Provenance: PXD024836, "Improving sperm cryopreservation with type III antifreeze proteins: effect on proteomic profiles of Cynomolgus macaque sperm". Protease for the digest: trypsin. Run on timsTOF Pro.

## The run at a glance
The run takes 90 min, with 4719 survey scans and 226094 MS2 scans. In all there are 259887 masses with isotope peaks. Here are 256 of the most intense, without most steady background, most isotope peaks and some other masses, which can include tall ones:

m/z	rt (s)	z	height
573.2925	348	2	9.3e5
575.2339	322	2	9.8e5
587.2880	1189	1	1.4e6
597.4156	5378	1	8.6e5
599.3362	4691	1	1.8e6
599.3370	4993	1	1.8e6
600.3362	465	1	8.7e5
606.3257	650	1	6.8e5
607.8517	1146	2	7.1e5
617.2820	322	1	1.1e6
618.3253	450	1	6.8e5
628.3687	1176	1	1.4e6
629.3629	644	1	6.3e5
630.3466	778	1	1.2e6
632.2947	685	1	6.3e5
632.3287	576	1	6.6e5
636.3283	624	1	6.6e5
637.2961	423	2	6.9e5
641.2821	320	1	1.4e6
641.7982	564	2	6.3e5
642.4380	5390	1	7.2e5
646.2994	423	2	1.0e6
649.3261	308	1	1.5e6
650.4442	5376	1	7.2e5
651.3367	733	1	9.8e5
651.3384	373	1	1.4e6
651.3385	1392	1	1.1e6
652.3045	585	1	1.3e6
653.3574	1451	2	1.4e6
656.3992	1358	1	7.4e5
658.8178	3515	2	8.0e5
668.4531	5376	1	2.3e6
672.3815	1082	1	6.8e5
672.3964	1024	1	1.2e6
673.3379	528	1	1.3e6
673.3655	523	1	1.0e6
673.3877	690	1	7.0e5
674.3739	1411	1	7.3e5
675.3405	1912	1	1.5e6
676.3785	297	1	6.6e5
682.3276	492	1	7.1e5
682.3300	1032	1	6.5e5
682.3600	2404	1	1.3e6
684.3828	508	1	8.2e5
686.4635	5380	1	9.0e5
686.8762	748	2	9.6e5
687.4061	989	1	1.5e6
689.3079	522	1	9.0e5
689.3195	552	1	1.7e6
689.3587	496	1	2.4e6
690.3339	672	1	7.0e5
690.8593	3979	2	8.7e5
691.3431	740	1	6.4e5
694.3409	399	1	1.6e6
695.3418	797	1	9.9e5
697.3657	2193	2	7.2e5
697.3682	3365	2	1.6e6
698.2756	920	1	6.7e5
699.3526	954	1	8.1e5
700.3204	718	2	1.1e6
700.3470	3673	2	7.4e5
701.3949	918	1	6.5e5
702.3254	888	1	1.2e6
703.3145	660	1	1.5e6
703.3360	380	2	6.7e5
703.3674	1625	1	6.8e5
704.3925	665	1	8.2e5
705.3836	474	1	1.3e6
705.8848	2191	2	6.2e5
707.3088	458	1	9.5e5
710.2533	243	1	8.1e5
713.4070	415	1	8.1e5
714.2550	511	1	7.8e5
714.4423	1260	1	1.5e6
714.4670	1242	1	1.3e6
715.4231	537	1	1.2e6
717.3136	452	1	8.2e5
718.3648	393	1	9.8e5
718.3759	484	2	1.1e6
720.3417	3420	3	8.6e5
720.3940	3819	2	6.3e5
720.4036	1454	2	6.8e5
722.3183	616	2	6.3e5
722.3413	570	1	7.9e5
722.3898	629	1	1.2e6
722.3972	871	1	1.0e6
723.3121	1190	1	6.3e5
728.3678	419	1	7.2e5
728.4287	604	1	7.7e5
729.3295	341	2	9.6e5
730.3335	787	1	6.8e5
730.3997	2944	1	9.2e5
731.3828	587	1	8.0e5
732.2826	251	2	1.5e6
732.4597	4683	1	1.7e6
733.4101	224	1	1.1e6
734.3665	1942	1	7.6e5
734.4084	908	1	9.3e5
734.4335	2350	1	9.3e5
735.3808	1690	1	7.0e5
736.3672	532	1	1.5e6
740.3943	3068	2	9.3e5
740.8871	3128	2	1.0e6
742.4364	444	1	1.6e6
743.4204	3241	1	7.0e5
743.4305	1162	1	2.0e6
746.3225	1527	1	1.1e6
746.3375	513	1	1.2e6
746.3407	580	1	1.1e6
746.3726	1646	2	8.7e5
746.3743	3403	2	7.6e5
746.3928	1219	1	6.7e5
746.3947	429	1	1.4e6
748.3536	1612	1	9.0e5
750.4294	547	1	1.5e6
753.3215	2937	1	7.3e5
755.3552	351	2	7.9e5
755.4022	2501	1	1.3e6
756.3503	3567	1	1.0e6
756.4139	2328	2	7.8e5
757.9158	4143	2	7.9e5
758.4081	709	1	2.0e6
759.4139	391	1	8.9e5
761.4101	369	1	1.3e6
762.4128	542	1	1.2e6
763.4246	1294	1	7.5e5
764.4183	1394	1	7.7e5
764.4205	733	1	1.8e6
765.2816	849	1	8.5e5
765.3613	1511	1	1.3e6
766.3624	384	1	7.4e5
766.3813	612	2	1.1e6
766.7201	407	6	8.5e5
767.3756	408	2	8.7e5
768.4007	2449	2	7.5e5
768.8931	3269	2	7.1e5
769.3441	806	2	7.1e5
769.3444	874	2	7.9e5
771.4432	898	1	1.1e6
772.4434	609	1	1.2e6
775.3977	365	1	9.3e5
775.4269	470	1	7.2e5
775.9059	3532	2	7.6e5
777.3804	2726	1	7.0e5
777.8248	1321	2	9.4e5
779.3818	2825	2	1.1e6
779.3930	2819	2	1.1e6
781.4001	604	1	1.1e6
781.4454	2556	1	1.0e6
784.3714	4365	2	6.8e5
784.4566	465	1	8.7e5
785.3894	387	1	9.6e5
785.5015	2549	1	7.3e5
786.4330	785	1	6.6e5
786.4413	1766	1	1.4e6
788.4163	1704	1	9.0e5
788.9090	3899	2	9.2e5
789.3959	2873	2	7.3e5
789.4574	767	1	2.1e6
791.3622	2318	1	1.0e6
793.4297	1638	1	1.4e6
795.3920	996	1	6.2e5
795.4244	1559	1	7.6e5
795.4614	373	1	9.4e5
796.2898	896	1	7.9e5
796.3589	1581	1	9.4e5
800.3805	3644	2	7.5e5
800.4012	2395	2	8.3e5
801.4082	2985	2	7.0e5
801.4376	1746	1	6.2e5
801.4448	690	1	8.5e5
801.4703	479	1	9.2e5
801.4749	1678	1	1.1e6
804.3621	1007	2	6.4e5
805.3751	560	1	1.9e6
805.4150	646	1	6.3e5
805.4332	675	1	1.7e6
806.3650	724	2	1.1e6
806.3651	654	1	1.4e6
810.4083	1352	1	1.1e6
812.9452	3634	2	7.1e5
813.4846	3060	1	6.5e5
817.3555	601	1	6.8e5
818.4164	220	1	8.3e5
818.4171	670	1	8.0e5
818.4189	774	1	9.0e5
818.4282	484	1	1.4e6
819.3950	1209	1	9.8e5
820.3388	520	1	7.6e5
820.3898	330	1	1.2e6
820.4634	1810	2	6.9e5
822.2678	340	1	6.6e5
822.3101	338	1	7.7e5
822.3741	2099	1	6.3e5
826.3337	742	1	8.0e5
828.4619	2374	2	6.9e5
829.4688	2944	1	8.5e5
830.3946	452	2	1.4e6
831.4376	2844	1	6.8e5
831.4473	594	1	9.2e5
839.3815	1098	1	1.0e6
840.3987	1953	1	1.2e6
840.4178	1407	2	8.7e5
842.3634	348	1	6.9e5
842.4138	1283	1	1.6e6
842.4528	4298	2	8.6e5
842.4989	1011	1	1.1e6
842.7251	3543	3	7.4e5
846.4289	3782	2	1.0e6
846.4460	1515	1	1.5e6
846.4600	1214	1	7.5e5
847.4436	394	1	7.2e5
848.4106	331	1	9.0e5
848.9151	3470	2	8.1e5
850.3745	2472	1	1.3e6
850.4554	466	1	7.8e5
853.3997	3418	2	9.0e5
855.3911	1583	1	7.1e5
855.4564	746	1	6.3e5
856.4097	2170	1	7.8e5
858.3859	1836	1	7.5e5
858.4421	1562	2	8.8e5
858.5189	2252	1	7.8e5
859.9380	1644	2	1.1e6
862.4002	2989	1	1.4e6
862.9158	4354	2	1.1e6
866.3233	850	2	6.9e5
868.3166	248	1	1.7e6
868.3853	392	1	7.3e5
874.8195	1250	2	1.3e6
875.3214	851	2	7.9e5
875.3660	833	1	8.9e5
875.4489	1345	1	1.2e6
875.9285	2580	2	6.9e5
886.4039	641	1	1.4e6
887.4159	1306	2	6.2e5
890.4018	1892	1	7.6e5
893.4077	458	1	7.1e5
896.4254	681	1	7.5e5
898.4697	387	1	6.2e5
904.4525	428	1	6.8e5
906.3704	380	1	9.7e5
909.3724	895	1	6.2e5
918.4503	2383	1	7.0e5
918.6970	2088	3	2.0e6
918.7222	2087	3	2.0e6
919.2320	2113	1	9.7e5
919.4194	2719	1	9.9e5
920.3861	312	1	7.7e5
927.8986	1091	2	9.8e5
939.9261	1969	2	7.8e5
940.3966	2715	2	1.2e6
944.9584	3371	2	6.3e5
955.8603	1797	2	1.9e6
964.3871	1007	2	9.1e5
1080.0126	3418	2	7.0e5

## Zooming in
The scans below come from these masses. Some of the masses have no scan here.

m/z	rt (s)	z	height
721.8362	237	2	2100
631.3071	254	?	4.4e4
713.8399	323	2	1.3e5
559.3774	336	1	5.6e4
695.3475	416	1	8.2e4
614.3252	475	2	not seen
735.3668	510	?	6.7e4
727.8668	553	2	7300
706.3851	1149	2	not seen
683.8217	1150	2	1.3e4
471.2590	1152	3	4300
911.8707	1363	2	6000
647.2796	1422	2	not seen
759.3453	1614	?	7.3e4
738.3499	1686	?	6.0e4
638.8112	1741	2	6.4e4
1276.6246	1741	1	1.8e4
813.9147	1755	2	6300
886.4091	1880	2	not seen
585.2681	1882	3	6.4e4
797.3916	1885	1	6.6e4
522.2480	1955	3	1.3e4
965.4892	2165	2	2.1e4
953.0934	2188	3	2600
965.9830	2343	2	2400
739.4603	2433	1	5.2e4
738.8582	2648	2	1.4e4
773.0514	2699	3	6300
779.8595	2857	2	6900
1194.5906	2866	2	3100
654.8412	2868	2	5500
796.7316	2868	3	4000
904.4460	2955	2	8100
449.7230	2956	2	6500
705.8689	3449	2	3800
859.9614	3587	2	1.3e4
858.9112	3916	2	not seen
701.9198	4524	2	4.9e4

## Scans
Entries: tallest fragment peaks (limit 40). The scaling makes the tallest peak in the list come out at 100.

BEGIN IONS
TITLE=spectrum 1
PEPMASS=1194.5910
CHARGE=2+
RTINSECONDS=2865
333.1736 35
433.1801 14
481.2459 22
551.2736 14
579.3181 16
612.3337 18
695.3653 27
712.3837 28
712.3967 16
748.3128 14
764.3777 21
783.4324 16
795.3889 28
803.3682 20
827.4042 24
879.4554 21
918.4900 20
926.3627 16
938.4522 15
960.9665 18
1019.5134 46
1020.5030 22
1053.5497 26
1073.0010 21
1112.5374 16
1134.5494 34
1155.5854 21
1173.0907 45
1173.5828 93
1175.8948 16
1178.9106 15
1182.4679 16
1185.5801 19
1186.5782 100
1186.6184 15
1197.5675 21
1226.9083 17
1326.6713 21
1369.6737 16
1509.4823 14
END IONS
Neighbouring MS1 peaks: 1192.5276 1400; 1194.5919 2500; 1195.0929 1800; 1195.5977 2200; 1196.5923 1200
Fragment matches: no assignments
Putative peptide: no peptide assigned

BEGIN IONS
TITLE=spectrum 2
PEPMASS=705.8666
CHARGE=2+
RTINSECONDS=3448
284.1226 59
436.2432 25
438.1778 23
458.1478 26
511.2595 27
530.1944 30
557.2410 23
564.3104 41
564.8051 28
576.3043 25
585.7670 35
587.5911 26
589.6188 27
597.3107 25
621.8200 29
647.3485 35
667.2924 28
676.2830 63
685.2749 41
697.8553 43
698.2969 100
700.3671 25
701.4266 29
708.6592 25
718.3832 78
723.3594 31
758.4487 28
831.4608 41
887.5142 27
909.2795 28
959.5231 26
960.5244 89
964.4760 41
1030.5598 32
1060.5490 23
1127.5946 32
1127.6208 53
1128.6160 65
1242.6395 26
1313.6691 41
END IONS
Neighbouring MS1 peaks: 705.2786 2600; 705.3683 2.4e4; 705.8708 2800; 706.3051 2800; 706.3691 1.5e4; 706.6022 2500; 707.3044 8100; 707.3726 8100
Fragment matches: 576.30 is y5, 647.35 is y6 +A, 718.38 is y7 +A, 831.46 is y8 +L, 959.52 is y9 +Q, 1030.56 is y10 +A, 1127.62 is y11 +P, 564.31 is y11^2+, 1242.64 is y12 +D, 621.82 is y12^2+, 1313.67 is y13 +A, 284.12 is b3 +PAD, 1128.62 is y11 isotope
Putative peptide: PADPAQLAAQMLGK
Confidence: almost certain, 99%
Alternative assignments: n/a

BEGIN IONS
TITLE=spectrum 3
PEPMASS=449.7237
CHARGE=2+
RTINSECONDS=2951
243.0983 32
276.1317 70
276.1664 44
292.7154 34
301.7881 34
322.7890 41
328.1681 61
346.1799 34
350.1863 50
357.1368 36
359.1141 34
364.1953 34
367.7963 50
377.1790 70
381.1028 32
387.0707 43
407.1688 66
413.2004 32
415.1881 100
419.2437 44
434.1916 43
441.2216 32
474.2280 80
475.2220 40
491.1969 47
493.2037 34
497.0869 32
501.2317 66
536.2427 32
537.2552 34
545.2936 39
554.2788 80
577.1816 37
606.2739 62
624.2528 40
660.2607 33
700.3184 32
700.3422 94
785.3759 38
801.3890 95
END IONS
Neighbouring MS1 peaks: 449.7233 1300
Fragment matches: 700.34 is y5, 801.39 is y6 +T, 346.18 is b3 +PTF, 474.23 is b4 +Q, 328.17 is b3-H2O, 441.22 is precursor-NH3^2+, 377.18 is internal-TFQ
Putative peptide: PTFQMFK
Confidence: highly likely, 95%
Alternative assignments: n/a

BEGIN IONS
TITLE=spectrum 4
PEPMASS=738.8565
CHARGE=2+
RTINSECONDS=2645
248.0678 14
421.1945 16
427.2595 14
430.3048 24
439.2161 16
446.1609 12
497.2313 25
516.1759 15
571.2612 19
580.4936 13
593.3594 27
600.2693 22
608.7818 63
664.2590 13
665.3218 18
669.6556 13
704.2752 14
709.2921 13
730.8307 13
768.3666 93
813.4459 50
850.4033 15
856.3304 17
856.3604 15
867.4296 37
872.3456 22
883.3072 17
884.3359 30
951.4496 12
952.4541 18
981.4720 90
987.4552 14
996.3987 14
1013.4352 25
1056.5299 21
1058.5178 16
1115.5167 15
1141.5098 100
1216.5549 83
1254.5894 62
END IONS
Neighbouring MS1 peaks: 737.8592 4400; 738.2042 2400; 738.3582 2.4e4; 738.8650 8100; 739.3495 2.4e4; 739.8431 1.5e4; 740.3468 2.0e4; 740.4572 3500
Fragment matches: 430.30 is y4, 593.36 is y5 +Y, 813.45 is y7 +GY, 1056.53 is y9 +NE, 1216.55 is y10 +C(+57.02), 608.78 is y10^2+, 665.32 is y11^2+ +I, 421.19 is b3 +FIC(+57.02), 664.26 is b5 +NE, 600.27 is y10-NH3^2+, 704.28 is b6-NH3
Putative peptide: FIC(+57.02)NEGYYLIGK
Confidence: almost certain, 99%
Alternative assignments: n/a

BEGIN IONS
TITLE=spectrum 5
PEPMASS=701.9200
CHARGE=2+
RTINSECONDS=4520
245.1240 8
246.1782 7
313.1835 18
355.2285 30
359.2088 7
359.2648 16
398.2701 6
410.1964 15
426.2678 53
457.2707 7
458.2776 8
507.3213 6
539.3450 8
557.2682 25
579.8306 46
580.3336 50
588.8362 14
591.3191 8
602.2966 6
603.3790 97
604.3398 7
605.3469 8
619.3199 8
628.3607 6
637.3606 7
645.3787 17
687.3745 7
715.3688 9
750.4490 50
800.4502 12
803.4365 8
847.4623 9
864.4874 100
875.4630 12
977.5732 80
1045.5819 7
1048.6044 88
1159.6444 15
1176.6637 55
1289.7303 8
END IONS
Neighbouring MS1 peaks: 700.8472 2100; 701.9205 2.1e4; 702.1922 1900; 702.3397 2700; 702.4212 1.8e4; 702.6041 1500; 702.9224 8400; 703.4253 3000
Fragment matches: 246.18 is y2 +VK, 359.26 is y3 +L, 603.38 is y5 +PF, 750.45 is y6 +F, 864.49 is y7 +N, 977.57 is y8 +I, 1048.60 is y9 +A, 1176.66 is y10 +Q, 588.84 is y10^2+, 1289.73 is y11 +L, 645.38 is y11^2+, 355.23 is b3 +ILQ, 426.27 is b4 +A, 539.35 is b5 +I, 800.45 is b7 +NF, 847.46 is y7-NH3, 1159.64 is y10-NH3, 580.33 is y10-NH3^2+, 398.27 is a4, 245.12 is internal-FP, 313.18 is internal-LQA
Putative peptide: ILQAINFPFLVK
Confidence: almost certain, 99%
Alternative assignments: n/a

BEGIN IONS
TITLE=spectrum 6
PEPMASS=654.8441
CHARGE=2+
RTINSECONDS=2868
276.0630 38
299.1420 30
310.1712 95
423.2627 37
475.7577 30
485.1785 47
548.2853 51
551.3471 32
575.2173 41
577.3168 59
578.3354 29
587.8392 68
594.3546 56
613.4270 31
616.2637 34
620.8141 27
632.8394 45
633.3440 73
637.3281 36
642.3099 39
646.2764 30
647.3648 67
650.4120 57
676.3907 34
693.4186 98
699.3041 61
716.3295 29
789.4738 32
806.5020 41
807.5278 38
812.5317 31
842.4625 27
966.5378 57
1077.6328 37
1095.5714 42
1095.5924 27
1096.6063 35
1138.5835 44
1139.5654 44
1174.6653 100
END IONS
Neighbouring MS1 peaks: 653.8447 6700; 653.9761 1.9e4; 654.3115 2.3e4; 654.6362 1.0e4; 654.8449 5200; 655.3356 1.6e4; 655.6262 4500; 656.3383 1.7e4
Fragment matches: 310.17 is y2 +YK, 423.26 is y3 +I, 594.35 is y4 +K(+43.01), 693.42 is y5 +V, 806.50 is y6 +L, 966.54 is y7 +C(+57.02), 1138.58 is y9 +GD, 616.26 is b6, 577.32 is y4-NH3, 676.39 is y5-NH3, 789.47 is y6-NH3, 485.18 is b5-H2O
Putative peptide: GLGDC(+57.02)LVK(+43.01)IYK
Confidence: highly likely, 90%
Alternative assignments: n/a

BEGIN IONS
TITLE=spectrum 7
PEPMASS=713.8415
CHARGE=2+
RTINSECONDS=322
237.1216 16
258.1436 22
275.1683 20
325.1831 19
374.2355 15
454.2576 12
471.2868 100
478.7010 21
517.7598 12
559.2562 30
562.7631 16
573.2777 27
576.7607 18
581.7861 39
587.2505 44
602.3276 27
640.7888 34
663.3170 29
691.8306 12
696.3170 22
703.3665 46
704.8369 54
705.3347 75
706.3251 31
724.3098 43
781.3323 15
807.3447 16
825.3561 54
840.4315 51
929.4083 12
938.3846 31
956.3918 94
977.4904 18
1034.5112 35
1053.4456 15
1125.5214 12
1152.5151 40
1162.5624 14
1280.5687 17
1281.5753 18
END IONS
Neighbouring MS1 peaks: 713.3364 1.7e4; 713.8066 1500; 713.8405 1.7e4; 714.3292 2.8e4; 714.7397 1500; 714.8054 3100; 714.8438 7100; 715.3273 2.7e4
Fragment matches: 275.17 is y2 +QK, 374.24 is y3 +V, 471.29 is y4 +P, 602.33 is y5 +M, 703.37 is y6 +T, 840.43 is y7 +H, 977.49 is y8 +H, 1034.51 is y9 +G, 517.76 is y9^2+, 1162.56 is y10 +Q, 581.79 is y10^2+, 663.32 is y11^2+ +Y, 587.25 is b5, 724.31 is b6 +H, 825.36 is b7 +T, 956.39 is b8 +M, 478.70 is b8^2+, 1053.45 is b9 +P, 1152.52 is b10 +V, 576.76 is b10^2+, 1280.57 is b11 +Q, 640.79 is b11^2+, 258.14 is y2-NH3, 454.26 is y4-NH3, 573.28 is y10-NH3^2+, 807.34 is b7-H2O, 938.38 is b8-H2O, 237.12 is a2, 559.26 is a5, 696.32 is a6, 704.84 is precursor-H2O^2+, 705.33 is precursor-NH3^2+, 325.18 is internal-PVQ, 1281.58 is b11 isotope
Putative peptide: TYQGHHTMPVQK
Confidence: almost certain, 99%
Alternative assignments: n/a

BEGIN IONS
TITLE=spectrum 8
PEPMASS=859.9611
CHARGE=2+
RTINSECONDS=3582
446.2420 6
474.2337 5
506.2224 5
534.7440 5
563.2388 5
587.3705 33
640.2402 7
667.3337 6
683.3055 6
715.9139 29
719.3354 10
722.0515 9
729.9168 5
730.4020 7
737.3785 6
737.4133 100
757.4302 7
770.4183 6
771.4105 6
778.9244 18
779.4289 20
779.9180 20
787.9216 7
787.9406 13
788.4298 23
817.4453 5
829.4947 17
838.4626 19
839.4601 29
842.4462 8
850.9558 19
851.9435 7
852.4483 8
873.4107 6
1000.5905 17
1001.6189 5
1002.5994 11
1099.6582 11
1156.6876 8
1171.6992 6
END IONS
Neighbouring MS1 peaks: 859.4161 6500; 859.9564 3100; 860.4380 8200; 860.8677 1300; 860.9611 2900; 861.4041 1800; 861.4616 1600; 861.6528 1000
Fragment matches: 587.37 is y5, 829.49 is y7 +LE, 1000.59 is y8 +K(+43.01), 1099.66 is y9 +V, 1156.69 is y10 +G, 737.41 is y13^2+ +PYG, 787.94 is y14^2+ +T, 506.22 is b5, 563.24 is b6 +G, 719.34 is b8 +GV, 737.38 is b14^2+, 778.92 is y14-H2O^2+, 779.43 is y14-NH3^2+, 873.41 is b9-NH3, 850.96 is precursor-H2O^2+, 474.23 is internal-PYGGV
Putative peptide: GSTPYGGVK(+43.01)LEDLIVK
Confidence: highly likely, 90%
Alternative assignments: n/a

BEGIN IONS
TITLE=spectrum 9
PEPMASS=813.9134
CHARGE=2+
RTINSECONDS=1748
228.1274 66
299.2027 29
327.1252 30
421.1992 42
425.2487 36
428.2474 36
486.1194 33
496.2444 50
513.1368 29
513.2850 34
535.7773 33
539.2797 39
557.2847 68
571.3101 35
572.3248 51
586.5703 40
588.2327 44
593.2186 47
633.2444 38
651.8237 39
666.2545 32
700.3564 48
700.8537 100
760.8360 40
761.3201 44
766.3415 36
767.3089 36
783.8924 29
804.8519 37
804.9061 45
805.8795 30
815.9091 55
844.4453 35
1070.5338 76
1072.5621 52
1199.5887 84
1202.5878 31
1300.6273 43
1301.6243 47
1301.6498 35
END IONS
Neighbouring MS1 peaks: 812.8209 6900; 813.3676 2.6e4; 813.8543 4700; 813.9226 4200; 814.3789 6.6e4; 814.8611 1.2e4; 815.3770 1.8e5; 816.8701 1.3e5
Fragment matches: 572.32 is y4, 1070.53 is y8, 535.78 is y8^2+, 1199.59 is y9 +E, 1300.63 is y10 +T, 700.36 is y11^2+ +V, 428.25 is b4, 557.28 is b5 +E, 1202.59 is b10, 539.28 is b5-H2O, 299.20 is a3, 804.91 is precursor-H2O^2+, 1301.62 is y10 isotope
Putative peptide: NLVTEPTHYFIHR
Confidence: almost certain, 99%
Alternative assignments: n/a

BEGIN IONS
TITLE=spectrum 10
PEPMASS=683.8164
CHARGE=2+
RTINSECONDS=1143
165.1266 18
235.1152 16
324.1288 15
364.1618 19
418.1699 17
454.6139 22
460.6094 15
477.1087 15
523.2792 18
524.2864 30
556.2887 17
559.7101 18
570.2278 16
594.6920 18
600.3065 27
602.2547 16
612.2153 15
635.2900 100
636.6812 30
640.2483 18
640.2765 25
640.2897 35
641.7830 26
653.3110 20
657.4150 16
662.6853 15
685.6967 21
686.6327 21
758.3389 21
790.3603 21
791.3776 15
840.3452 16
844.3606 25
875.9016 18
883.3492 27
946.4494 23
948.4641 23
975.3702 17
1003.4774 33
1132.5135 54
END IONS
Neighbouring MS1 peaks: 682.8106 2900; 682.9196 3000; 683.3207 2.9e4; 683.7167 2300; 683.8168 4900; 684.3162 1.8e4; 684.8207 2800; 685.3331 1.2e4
Fragment matches: 523.28 is y4, 946.45 is y9, 1003.48 is y10 +G, 1132.51 is y11 +E, 635.29 is y12^2+ +H, 235.12 is b2 +PH, 364.16 is b3 +E, 844.36 is b9, 602.25 is b12-NH3^2+, 324.13 is internal-HEG
Putative peptide: PHEGPGPGDYNVK
Confidence: more likely than not, 75%
Alternative assignments: n/a

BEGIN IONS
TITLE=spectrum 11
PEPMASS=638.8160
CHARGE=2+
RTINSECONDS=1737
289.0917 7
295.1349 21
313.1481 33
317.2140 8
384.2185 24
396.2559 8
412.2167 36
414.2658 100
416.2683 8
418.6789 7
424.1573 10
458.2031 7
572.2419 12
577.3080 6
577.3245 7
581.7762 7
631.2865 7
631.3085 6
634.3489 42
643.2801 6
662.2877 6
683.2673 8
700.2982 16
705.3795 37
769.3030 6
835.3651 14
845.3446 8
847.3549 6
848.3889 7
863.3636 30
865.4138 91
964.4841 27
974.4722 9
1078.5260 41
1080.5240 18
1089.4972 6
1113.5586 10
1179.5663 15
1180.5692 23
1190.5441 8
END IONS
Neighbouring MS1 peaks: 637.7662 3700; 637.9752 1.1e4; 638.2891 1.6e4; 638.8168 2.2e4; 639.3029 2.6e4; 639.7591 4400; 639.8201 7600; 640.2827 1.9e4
Fragment matches: 317.21 is y3 +LGK, 414.27 is y4 +P, 577.32 is y5 +Y, 634.35 is y6 +G, 705.38 is y7 +A, 865.41 is y8 +C(+57.02), 964.48 is y9 +V, 1078.53 is y10 +N, 1179.57 is y11 +T, 313.15 is b3 +PTN, 412.22 is b4 +V, 572.24 is b5 +C(+57.02), 643.28 is b6 +A, 700.30 is b7 +G, 863.36 is b8 +Y, 396.26 is y4-H2O, 848.39 is y8-NH3, 581.78 is y11-NH3^2+, 295.13 is b3-H2O, 683.27 is b7-NH3, 845.34 is b8-H2O, 384.22 is a4, 835.37 is a8, 289.09 is internal-C(+57.02)AG
Putative peptide: PTNVC(+57.02)AGYPLGK
Confidence: almost certain, 99%
Alternative assignments: n/a

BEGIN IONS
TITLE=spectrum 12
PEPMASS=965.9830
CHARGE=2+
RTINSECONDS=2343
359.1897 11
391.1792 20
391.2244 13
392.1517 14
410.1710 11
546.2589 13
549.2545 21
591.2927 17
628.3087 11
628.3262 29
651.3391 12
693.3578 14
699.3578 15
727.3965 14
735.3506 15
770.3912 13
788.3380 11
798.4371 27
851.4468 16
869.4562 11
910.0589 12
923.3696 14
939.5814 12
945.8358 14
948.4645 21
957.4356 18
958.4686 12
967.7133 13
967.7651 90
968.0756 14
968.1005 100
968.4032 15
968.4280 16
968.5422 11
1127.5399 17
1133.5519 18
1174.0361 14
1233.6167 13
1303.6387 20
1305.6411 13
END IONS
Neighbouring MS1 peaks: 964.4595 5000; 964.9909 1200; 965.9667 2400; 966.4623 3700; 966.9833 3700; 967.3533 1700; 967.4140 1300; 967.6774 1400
Fragment matches: 549.25 is y5, 948.46 is y9, 1133.55 is y11 +AN, 1303.64 is y13 +AV, 628.33 is b6, 699.36 is b7 +A, 798.44 is b8 +V, 869.46 is b9 +A, 851.45 is b9-H2O
Putative peptide: VQN(+0.98)ATLAVANITNADSATR
Confidence: about even, 50%
Alternative assignments: VQ(+0.98)NATLAVANITNADSATR, less likely, 20%
Same sequence; the site is what is uncertain.

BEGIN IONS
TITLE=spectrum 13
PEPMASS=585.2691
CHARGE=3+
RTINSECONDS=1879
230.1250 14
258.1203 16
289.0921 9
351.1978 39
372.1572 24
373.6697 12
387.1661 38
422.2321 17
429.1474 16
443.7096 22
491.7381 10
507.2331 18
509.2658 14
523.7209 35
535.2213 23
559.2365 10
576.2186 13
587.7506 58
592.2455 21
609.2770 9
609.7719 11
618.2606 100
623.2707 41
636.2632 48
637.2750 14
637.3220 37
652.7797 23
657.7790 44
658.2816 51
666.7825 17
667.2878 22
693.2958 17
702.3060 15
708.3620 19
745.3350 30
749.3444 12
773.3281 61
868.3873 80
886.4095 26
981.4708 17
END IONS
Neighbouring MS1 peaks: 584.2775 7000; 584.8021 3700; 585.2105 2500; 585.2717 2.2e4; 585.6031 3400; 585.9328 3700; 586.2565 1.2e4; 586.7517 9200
Fragment matches: 351.20 is y3 +FGK, 422.23 is y4 +A, 509.27 is y5 +S, 637.32 is y7 +GA, 708.36 is y8 +A, 868.39 is y9 +C(+57.02), 981.47 is y10 +I, 636.26 is b5, 773.33 is b6 +H, 387.17 is b6^2+, 886.41 is b7 +I, 443.71 is b7^2+, 523.72 is b8^2+ +C(+57.02), 559.24 is b9^2+ +A, 587.75 is b10^2+ +G, 623.27 is b11^2+ +A, 666.78 is b12^2+ +S, 702.31 is b13^2+ +A, 258.12 is b2-H2O, 372.16 is b3-H2O, 535.22 is b4-H2O, 618.26 is b5-H2O, 657.78 is b12-H2O^2+, 693.30 is b13-H2O^2+, 745.34 is a6, 289.09 is internal-C(+57.02)AG, 658.28 is b12-H2O^2+ isotope, 667.29 is b12^2+ isotope
Putative peptide: QFNYT(-18.01)HIC(+57.02)AGASAFGK
Confidence: highly likely, 85%
Alternative assignments: n/a

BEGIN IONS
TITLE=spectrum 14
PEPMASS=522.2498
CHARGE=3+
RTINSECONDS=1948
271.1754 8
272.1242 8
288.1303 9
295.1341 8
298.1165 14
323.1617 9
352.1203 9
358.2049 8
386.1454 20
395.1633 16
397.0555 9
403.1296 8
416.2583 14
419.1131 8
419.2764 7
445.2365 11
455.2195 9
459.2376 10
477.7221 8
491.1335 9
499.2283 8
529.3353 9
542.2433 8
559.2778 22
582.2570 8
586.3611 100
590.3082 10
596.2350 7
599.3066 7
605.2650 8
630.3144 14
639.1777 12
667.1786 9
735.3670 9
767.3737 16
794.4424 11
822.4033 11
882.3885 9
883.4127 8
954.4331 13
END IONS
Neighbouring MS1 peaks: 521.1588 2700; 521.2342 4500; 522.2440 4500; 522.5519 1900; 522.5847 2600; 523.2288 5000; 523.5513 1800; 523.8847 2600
Fragment matches: 358.20 is y3 +PNK, 445.24 is y4 +S, 559.28 is y5 +N, 630.31 is y6 +A, 767.37 is y7 +H, 590.31 is y11^2+, 386.15 is b3 +PC(+57.02)Q, 499.23 is b4 +L, 395.16 is internal-ADHA
Putative peptide: PC(+57.02)QLLADHANSPNK
Confidence: almost certain, 99%
Alternative assignments: n/a

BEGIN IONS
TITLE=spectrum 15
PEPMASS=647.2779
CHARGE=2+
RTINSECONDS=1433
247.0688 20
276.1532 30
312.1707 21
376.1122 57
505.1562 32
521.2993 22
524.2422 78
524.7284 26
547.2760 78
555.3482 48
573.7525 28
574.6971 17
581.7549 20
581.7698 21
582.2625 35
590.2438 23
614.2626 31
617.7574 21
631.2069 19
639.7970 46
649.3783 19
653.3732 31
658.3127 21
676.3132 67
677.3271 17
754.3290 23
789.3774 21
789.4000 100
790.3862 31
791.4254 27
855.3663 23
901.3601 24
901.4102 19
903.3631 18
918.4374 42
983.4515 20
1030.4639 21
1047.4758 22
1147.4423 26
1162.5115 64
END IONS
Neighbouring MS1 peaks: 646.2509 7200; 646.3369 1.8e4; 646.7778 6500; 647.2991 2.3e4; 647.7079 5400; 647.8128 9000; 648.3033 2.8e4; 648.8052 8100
Fragment matches: 276.15 is y2 +EK, 547.28 is y4 +RD, 676.31 is y5 +E, 789.40 is y6 +L, 918.44 is y7 +E, 1047.48 is y8 +E, 524.24 is y8^2+, 1162.51 is y9 +D, 581.77 is y9^2+, 247.07 is b2 +MD, 376.11 is b3 +E, 505.16 is b4 +E, 903.36 is b7 +LER, 1147.44 is b9 +DE, 658.31 is y5-H2O, 901.41 is y7-NH3, 1030.46 is y8-NH3
Putative peptide: MDEELERDEK
Confidence: almost certain, 99%
Alternative assignments: n/a

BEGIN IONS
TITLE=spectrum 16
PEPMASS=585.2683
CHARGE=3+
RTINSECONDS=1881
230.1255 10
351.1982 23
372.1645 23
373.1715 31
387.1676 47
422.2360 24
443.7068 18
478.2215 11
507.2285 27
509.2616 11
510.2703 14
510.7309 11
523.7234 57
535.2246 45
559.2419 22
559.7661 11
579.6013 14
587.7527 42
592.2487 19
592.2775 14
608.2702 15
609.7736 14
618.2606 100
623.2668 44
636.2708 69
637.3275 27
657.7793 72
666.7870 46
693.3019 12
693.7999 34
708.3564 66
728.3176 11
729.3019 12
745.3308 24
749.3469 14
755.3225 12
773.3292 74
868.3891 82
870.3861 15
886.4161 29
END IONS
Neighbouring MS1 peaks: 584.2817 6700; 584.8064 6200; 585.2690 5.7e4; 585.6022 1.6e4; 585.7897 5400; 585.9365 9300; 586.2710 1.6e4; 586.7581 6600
Same precursor as scan 13 and at about the same time. The peaks in common include that scan's b11^2+, b12^2+, y3, y4, y5, y7, y8 and y9.
Fragment matches: 351.20 is y3 +FGK, 422.24 is y4 +A, 509.26 is y5 +S, 637.33 is y7 +GA, 708.36 is y8 +A, 868.39 is y9 +C(+57.02), 559.77 is y11^2+ +HI, 636.27 is b5, 773.33 is b6 +H, 387.17 is b6^2+, 886.42 is b7 +I, 443.71 is b7^2+, 523.72 is b8^2+ +C(+57.02), 559.24 is b9^2+ +A, 587.75 is b10^2+ +G, 623.27 is b11^2+ +A, 666.79 is b12^2+ +S, 592.28 is y12-H2O^2+, 372.16 is b3-H2O, 535.22 is b4-H2O, 618.26 is b5-H2O, 755.32 is b6-H2O, 657.78 is b12-H2O^2+, 693.30 is b13-H2O^2+, 745.33 is a6
Putative peptide: QFNYT(-18.01)HIC(+57.02)AGASAFGK
Confidence: highly likely, 85%
Alternative assignments: n/a

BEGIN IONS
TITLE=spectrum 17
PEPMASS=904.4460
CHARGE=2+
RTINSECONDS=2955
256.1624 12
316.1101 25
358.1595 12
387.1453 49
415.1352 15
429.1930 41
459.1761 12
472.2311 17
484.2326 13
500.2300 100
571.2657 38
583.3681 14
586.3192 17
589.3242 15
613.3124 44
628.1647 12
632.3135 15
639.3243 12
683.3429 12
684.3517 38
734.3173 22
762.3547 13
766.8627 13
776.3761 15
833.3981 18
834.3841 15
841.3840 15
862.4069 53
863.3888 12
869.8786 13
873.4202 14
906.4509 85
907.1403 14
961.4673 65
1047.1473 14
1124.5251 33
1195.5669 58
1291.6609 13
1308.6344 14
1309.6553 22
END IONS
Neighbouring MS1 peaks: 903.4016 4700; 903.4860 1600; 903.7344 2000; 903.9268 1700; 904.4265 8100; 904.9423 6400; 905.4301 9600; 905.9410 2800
Fragment matches: 632.31 is y5, 862.41 is y7 +TE, 961.47 is y8 +V, 1124.53 is y9 +Y, 1195.57 is y10 +A, 1308.63 is y11 +I, 358.16 is b3 +IED, 429.19 is b4 +A, 500.23 is b5 +A, 613.31 is b6 +I, 684.35 is b7 +A, 472.23 is y8-H2O^2+, 256.16 is internal-AAI, 316.11 is internal-EDA, 387.15 is internal-EDAA
Putative peptide: IEDAAIAYVTENEEIK
Confidence: almost certain, 99%
Alternative assignments: n/a

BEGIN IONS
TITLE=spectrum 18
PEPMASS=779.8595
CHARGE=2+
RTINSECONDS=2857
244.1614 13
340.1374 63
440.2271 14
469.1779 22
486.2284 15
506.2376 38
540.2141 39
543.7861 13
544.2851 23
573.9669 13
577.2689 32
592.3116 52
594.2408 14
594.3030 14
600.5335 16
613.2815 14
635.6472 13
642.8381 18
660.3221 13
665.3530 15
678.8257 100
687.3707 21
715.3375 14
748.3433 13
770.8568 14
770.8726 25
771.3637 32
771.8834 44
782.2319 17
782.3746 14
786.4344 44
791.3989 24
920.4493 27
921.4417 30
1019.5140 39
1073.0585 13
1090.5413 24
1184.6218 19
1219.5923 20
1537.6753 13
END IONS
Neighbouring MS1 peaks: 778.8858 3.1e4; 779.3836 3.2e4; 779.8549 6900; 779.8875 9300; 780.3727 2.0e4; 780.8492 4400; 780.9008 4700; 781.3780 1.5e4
Fragment matches: 506.24 is y4, 577.27 is y5 +A, 791.40 is y7 +LT, 920.45 is y8 +E, 1019.51 is y9 +V, 1090.54 is y10 +A, 1219.59 is y11 +E, 678.83 is y12^2+ +H, 340.14 is b3 +MAH, 469.18 is b4 +E, 540.21 is b5 +A, 660.32 is y6-H2O, 770.87 is precursor-H2O^2+, 771.36 is precursor-NH3^2+
Putative peptide: MAHEAVELTAAEMR
Confidence: almost certain, 99%
Alternative assignments: n/a

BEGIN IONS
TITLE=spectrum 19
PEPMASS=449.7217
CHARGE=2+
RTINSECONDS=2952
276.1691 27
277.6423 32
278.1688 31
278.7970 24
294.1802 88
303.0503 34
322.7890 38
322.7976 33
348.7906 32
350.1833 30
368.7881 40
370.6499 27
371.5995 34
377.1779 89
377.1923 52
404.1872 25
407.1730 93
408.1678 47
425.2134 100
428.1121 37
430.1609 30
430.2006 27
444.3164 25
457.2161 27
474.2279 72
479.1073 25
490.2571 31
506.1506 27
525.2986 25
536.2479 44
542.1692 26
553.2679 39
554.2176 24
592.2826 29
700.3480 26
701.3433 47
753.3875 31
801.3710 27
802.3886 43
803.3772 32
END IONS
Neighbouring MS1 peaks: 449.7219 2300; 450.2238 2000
Fragment matches: 294.18 is y2 +FK, 425.21 is y3 +M, 700.35 is y5 +FQ, 474.23 is b4, 276.17 is y2-H2O, 536.25 is y4-NH3, 457.22 is b4-NH3, 407.17 is internal-FQM
Putative peptide: PTFQMFK
Confidence: highly likely, 85%
Alternative assignments: n/a

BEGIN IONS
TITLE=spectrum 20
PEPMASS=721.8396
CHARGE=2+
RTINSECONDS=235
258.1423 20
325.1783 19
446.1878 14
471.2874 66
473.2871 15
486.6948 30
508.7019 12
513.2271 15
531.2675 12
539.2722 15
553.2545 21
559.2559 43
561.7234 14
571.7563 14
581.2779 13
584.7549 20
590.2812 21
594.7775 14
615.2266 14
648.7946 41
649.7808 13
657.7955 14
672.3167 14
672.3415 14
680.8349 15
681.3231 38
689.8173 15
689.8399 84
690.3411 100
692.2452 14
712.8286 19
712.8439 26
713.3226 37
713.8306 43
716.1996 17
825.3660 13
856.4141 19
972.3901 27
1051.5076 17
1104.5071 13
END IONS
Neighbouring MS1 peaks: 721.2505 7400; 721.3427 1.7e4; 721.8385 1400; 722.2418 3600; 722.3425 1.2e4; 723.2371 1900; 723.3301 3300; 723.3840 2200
Fragment matches: 471.29 is y4, 856.41 is y7 +HTM(+15.99), 825.37 is b7, 972.39 is b8 +M(+15.99), 486.69 is b8^2+, 584.75 is b10^2+ +PV, 648.79 is b11^2+ +Q, 258.14 is y2-NH3, 581.28 is y10-NH3^2+, 1104.51 is b10-CH4SO, 689.84 is precursor-CH4SO^2+, 712.84 is precursor-H2O^2+, 713.32 is precursor-NH3^2+, 690.34 is precursor-CH4SO^2+ isotope, 713.83 is precursor-NH3^2+ isotope
Putative peptide: TYQGHHTM(+15.99)PVQK
Confidence: less likely, 25%
Alternative assignments: n/a

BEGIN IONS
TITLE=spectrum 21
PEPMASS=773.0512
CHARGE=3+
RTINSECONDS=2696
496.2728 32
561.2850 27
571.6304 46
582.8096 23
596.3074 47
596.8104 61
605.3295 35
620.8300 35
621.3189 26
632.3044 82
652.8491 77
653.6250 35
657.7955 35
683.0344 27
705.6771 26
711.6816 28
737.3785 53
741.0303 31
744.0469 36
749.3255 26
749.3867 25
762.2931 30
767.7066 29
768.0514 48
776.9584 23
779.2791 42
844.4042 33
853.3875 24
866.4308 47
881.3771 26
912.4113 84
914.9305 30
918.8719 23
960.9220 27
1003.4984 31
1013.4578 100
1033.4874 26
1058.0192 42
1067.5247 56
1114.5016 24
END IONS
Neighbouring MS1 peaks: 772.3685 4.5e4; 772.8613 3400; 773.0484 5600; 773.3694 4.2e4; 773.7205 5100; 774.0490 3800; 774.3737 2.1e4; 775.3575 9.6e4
Fragment matches: 912.41 is y7, 1013.46 is y8 +T, 632.30 is y10^2+ +HI, 737.38 is y12^2+ +PL, 711.68 is y17^3+, 844.40 is b7, 596.31 is b10^2+ +PLH, 652.85 is b11^2+ +I, 1058.02 is y17-H2O^2+, 596.81 is b10^2+ isotope
Putative peptide: ALEC(+57.02)LKEPLHITETC(+57.02)LAYR
Confidence: highly likely, 90%
Alternative assignments: n/a

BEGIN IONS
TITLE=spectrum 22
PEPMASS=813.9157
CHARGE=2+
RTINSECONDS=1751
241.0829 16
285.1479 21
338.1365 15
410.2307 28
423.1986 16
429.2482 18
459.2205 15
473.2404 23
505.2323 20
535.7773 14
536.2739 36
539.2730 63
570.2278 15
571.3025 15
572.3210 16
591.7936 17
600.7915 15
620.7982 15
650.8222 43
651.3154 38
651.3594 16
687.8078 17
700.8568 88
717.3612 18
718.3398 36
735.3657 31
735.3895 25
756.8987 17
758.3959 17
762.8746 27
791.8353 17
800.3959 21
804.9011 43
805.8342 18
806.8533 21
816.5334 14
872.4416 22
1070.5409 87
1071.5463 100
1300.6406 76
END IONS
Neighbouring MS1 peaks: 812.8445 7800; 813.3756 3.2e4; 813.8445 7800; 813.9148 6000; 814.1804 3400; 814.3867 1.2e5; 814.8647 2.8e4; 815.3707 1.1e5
The same precursor as scan 9 and at about the same time. Shared peaks include that scan's y4, y8, y8^2+ and y10.
Fragment matches: 572.32 is y4, 735.39 is y5 +Y, 872.44 is y6 +H, 1070.54 is y8 +PT, 535.78 is y8^2+, 1300.64 is y10 +TE, 650.82 is y10^2+, 756.90 is y12^2+ +LV, 591.79 is y9-NH3^2+, 410.23 is b4-H2O, 539.27 is b5-H2O, 718.34 is b12-NH3^2+, 804.90 is precursor-H2O^2+, 1071.55 is y8 isotope
Putative peptide: NLVTEPTHYFIHR
Confidence: almost certain, 99%
Alternative assignments: n/a

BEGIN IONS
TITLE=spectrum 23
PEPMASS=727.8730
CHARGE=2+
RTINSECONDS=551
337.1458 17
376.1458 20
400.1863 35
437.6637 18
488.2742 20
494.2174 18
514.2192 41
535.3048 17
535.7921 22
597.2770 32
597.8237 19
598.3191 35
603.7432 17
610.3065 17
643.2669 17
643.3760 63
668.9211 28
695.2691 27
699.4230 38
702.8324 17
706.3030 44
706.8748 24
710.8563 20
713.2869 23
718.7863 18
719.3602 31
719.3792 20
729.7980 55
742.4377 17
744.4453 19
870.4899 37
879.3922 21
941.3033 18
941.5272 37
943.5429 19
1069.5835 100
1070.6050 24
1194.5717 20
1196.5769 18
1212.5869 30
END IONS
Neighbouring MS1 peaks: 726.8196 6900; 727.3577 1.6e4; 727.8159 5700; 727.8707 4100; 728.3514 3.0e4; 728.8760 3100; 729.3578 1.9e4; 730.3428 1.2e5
Fragment matches: 643.38 is y5, 742.44 is y6 +V, 870.49 is y7 +Q, 941.53 is y8 +A, 1069.58 is y9 +Q, 535.30 is y9^2+, 514.22 is b5, 719.36 is precursor-NH3^2+
Putative peptide: AEGQQAQVEKVPK(+43.01)
Confidence: less likely, 25%
Alternative assignments: AEGQQAQVEK(+43.01)VPK, less likely, 10%
Same sequence; the site is what is uncertain.

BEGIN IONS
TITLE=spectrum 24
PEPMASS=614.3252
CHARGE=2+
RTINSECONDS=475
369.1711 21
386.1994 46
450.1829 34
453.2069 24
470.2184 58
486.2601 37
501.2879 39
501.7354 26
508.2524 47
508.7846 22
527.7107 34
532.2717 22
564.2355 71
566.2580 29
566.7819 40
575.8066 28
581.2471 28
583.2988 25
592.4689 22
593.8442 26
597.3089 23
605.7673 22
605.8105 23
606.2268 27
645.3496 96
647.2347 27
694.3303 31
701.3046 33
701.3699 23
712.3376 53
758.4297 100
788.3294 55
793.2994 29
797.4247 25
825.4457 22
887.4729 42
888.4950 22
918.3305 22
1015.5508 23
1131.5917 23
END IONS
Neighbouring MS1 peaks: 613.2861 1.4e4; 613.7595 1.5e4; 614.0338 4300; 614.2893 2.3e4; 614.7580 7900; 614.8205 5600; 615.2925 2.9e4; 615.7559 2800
Fragment matches: 645.35 is y5, 758.43 is y6 +L, 887.47 is y7 +E, 1015.55 is y8 +K, 470.22 is b4, 583.30 is b5 +L, 712.34 is b6 +E, 386.20 is y3-NH3, 694.33 is b6-H2O, 532.27 is b9-H2O^2+, 605.81 is precursor-NH3^2+
Putative peptide: PDKELEIQQK
Confidence: almost certain, 99%
Alternative assignments: n/a

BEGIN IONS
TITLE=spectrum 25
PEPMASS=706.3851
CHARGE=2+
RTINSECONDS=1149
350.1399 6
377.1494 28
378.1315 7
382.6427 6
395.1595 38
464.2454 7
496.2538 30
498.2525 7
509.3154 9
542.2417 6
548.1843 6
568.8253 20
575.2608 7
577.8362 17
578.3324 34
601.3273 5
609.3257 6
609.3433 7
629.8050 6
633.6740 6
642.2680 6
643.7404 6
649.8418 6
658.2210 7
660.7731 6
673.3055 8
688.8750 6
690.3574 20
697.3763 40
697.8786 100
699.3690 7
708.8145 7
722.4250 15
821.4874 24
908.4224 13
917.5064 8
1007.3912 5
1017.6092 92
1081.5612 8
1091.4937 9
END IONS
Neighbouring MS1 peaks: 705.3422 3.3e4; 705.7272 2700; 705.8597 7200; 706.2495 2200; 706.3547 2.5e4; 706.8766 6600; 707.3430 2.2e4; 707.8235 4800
Fragment matches: 496.25 is y4, 609.34 is y5 +L, 722.43 is y6 +L, 821.49 is y7 +V, 1017.61 is y9 +PV, 509.32 is y9^2+, 577.84 is y10^2+ +H, 395.16 is b3 +QEH, 690.36 is b6 +PVV, 568.83 is y10-H2O^2+, 377.15 is b3-H2O, 378.13 is b3-NH3, 697.38 is precursor-H2O^2+, 697.88 is precursor-NH3^2+
Putative peptide: QEHPVVLLPSHR
Confidence: almost certain, 99%
Alternative assignments: n/a

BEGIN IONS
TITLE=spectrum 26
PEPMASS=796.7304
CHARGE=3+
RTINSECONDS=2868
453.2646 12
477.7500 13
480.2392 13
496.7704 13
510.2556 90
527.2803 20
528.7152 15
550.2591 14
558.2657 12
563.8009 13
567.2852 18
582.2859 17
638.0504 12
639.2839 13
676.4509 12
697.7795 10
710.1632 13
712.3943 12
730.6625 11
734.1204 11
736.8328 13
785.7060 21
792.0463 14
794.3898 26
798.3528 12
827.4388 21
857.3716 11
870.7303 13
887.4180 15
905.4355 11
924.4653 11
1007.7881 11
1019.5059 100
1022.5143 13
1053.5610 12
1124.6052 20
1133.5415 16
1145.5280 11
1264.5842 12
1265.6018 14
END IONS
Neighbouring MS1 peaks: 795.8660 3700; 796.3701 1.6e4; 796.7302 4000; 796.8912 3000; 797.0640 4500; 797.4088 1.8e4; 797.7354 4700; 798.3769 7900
Fragment matches: 480.24 is y4, 794.39 is y7 +NTV, 1019.51 is y9 +PQ, 510.26 is y9^2+, 1133.54 is y10 +N, 567.29 is y10^2+, 1264.58 is y11 +M, 924.47 is y16^2+, 712.39 is b7, 477.75 is b9^2+ +NQ, 1053.56 is b10 +V, 527.28 is b10^2+, 1124.61 is b11 +A, 905.44 is b17^2+, 558.27 is y10-H2O^2+
Putative peptide: LIGDAAK(+43.01)NQVAMNPQNTVFDAK
Confidence: less likely, 30%
Alternative assignments: (+43.01)-LIGDAAKNQVAMNPQNTVFDAK, less likely, 10%
Same sequence; the site is what is uncertain.

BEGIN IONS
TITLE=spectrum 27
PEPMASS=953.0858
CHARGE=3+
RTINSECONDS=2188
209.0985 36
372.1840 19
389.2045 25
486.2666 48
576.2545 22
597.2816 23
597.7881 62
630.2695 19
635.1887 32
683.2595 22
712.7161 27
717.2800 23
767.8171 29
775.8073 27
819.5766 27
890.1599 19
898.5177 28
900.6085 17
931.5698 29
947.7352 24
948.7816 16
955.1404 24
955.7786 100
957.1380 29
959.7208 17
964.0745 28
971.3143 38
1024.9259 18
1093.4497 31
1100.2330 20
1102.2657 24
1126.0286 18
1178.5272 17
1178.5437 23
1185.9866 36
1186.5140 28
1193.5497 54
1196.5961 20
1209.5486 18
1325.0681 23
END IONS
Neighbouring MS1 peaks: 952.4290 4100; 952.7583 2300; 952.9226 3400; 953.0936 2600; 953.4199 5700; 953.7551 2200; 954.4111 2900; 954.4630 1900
Fragment matches: 389.20 is y3 +NQK, 486.27 is y4 +P, 1193.55 is y10, 597.28 is y10^2+, 1209.55 is y20^2+, 209.10 is b2 +HA, 775.81 is b13^2+, 1185.99 is b20^2+, 372.18 is y3-NH3, 597.79 is y10^2+ isotope
Putative peptide: HAMVVC(+57.02)QETDDTYIPLNHMDPNQK at M+1
Confidence: about even, 60%
Alternative assignments: n/a

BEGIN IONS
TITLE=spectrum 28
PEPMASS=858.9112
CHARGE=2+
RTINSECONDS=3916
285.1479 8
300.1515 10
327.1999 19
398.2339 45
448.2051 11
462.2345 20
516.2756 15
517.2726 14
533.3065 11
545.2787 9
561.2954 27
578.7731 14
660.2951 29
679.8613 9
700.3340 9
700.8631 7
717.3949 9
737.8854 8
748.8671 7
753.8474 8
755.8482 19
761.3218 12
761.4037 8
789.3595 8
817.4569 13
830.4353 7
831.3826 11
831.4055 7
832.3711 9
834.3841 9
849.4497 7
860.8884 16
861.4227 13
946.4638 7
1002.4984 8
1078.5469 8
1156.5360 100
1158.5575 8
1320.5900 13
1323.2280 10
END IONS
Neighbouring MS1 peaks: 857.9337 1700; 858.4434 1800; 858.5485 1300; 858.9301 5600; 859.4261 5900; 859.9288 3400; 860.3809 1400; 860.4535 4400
Fragment matches: 700.33 is y5, 831.38 is y6 +M, 1156.54 is y9 +PLD, 578.77 is y9^2+, 660.30 is y10^2+ +Y, 327.20 is b3 +LVN, 398.23 is b4 +A, 561.30 is b5 +Y, 533.31 is a5
Putative peptide: LVNAYPLDMSQYFR
Confidence: more likely than not, 75%
Alternative assignments: n/a

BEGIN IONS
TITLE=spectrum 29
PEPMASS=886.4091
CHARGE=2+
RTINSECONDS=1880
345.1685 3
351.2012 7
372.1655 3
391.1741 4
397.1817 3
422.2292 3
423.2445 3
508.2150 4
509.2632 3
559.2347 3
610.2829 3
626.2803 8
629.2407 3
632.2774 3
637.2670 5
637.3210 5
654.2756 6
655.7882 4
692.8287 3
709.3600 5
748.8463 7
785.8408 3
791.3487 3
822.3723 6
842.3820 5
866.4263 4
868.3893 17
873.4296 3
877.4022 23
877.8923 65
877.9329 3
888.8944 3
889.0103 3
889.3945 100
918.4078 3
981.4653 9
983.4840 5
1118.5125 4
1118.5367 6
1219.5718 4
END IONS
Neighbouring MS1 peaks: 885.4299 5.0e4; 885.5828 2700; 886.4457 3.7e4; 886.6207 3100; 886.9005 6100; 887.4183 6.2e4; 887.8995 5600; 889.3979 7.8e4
Against scan 13, the neutral mass is about 18.02 Da heavier. The peaks in common include that scan's y3, y4, y5, y7, y9 and y10. Moved by the same mass, divided by the ion's charge: scan 13's b5 to 654.28, b6 to 791.35, b11^2+ to 632.28.
Fragment matches: 351.20 is y3 +FGK, 422.23 is y4 +A, 509.26 is y5 +S, 637.32 is y7 +GA, 868.39 is y9 +C(+57.02)A, 981.47 is y10 +I, 1118.54 is y11 +H, 1219.57 is y12 +T, 610.28 is y12^2+, 748.85 is y14^2+ +NY, 822.37 is y15^2+ +F, 654.28 is b5, 791.35 is b6 +H, 632.28 is b11^2+, 372.17 is b3-H2O, 637.27 is b5-NH3, 559.23 is b9-H2O^2+, 877.40 is precursor-H2O^2+, 877.89 is precursor-NH3^2+
Putative peptide: QFNYTHIC(+57.02)AGASAFGK
Confidence: almost certain, 99%
Alternative assignments: n/a

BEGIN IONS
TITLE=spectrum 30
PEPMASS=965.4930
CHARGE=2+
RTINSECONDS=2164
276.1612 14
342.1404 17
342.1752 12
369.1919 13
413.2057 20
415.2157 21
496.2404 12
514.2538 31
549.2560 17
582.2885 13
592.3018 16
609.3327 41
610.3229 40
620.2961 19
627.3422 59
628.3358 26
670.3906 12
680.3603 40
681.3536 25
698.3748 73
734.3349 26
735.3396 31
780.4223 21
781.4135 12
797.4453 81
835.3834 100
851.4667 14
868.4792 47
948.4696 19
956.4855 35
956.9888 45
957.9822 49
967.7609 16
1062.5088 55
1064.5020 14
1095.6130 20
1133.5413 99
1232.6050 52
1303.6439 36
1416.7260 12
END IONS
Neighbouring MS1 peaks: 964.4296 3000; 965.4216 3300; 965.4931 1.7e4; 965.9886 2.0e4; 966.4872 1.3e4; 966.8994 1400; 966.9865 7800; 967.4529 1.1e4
Fragment matches: 276.16 is y2 +TR, 549.26 is y5 +DSA, 620.30 is y6 +A, 734.33 is y7 +N, 835.38 is y8 +T, 948.47 is y9 +I, 1062.51 is y10 +N, 1133.54 is y11 +A, 1232.61 is y12 +V, 1303.64 is y13 +A, 1416.73 is y14 +L, 342.18 is b3 +VQN, 413.21 is b4 +A, 514.25 is b5 +T, 627.34 is b6 +L, 698.37 is b7 +A, 797.45 is b8 +V, 868.48 is b9 +A, 1095.61 is b11 +NI, 496.24 is b5-H2O, 609.33 is b6-H2O, 610.32 is b6-NH3, 680.36 is b7-H2O, 681.35 is b7-NH3, 780.42 is b8-NH3, 851.47 is b9-NH3, 956.49 is precursor-H2O^2+, 956.99 is precursor-NH3^2+
Putative peptide: VQNATLAVANITNADSATR
Confidence: almost certain, 99%
Alternative assignments: n/a

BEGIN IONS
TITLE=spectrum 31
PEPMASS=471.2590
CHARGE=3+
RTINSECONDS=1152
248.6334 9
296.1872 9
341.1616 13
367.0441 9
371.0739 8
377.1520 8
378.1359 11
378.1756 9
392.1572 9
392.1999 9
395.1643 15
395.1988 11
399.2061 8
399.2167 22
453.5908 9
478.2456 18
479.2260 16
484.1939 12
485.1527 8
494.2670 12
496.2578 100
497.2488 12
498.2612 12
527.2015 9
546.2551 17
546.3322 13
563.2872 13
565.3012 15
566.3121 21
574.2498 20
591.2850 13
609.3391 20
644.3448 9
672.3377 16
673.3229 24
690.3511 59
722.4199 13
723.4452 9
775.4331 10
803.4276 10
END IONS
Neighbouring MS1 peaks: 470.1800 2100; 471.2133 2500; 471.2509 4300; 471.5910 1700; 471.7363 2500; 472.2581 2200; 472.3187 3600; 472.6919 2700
Same neutral mass as scan 25, at another charge and at about the same time. Shared peaks include that scan's b3, b6, y4, y5 and y6.
Fragment matches: 399.21 is y3 +SHR, 496.26 is y4 +P, 248.63 is y4^2+, 609.34 is y5 +L, 722.42 is y6 +L, 395.16 is b3 +QEH, 591.29 is b5 +PV, 690.35 is b6 +V, 803.43 is b7 +L, 478.25 is y4-H2O, 479.23 is y4-NH3, 377.15 is b3-H2O, 378.14 is b3-NH3, 574.25 is b5-NH3, 672.34 is b6-H2O, 673.32 is b6-NH3, 563.29 is a5
Putative peptide: QEHPVVLLPSHR
Confidence: almost certain, 99%
Alternative assignments: n/a

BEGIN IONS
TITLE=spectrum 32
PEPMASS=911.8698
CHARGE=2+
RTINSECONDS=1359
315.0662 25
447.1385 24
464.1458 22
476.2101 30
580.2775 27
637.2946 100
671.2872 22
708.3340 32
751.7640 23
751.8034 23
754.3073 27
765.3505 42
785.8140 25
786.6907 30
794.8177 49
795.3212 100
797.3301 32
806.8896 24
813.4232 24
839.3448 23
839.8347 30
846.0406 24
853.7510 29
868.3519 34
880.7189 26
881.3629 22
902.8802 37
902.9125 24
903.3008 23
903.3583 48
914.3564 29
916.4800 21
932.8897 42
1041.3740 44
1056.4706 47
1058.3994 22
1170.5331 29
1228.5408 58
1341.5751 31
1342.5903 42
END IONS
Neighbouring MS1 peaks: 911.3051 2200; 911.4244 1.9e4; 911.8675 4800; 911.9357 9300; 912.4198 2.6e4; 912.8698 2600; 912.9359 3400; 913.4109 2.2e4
Fragment matches: 580.28 is y6, 637.29 is y7 +G, 708.33 is y8 +A, 765.35 is y9 +G, 1056.47 is y12 +GSF, 1170.53 is y14 +GG, 1341.58 is y17 +GGG, 671.29 is y17^2+, 794.82 is y20^2+ +SCG, 1058.40 is b13, 785.81 is y20-H2O^2+, 464.15 is b5-H2O, 902.88 is precursor-H2O^2+, 903.36 is precursor-NH3^2+
Putative peptide: FSSCGGGGGGGSFGAGGGFGSR
Confidence: highly likely, 90%
Alternative assignments: n/a

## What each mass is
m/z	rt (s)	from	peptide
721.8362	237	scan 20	TYQGHHTM(+15.99)PVQK (only a guess)
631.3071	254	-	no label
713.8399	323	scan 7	TYQGHHTMPVQK
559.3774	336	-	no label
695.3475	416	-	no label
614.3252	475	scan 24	PDKELEIQQK
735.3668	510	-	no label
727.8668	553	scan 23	AEGQQAQVEKVPK(+43.01) (only a guess)
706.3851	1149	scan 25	QEHPVVLLPSHR
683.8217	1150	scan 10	PHEGPGPGDYNVK (uncertain)
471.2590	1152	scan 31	QEHPVVLLPSHR
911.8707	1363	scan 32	FSSCGGGGGGGSFGAGGGFGSR
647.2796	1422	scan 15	MDEELERDEK
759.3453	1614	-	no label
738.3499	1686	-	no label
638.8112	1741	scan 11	PTNVC(+57.02)AGYPLGK
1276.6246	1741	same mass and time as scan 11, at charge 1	PTNVC(+57.02)AGYPLGK
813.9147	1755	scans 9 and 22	NLVTEPTHYFIHR
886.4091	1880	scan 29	QFNYTHIC(+57.02)AGASAFGK
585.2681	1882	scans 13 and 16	QFNYT(-18.01)HIC(+57.02)AGASAFGK
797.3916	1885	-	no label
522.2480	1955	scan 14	PC(+57.02)QLLADHANSPNK
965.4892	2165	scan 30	VQNATLAVANITNADSATR
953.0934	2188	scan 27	HAMVVC(+57.02)QETDDTYIPLNHMDPNQK at M+1 (uncertain)
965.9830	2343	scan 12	VQN(+0.98)ATLAVANITNADSATR (uncertain)
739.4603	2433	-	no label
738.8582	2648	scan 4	FIC(+57.02)NEGYYLIGK
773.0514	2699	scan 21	ALEC(+57.02)LKEPLHITETC(+57.02)LAYR
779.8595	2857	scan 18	MAHEAVELTAAEMR
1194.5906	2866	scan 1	no label
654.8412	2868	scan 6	GLGDC(+57.02)LVK(+43.01)IYK
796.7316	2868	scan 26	LIGDAAK(+43.01)NQVAMNPQNTVFDAK (only a guess)
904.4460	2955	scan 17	IEDAAIAYVTENEEIK
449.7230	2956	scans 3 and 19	PTFQMFK
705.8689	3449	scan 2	PADPAQLAAQMLGK
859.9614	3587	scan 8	GSTPYGGVK(+43.01)LEDLIVK
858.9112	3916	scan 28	LVNAYPLDMSQYFR (uncertain)
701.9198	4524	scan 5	ILQAINFPFLVK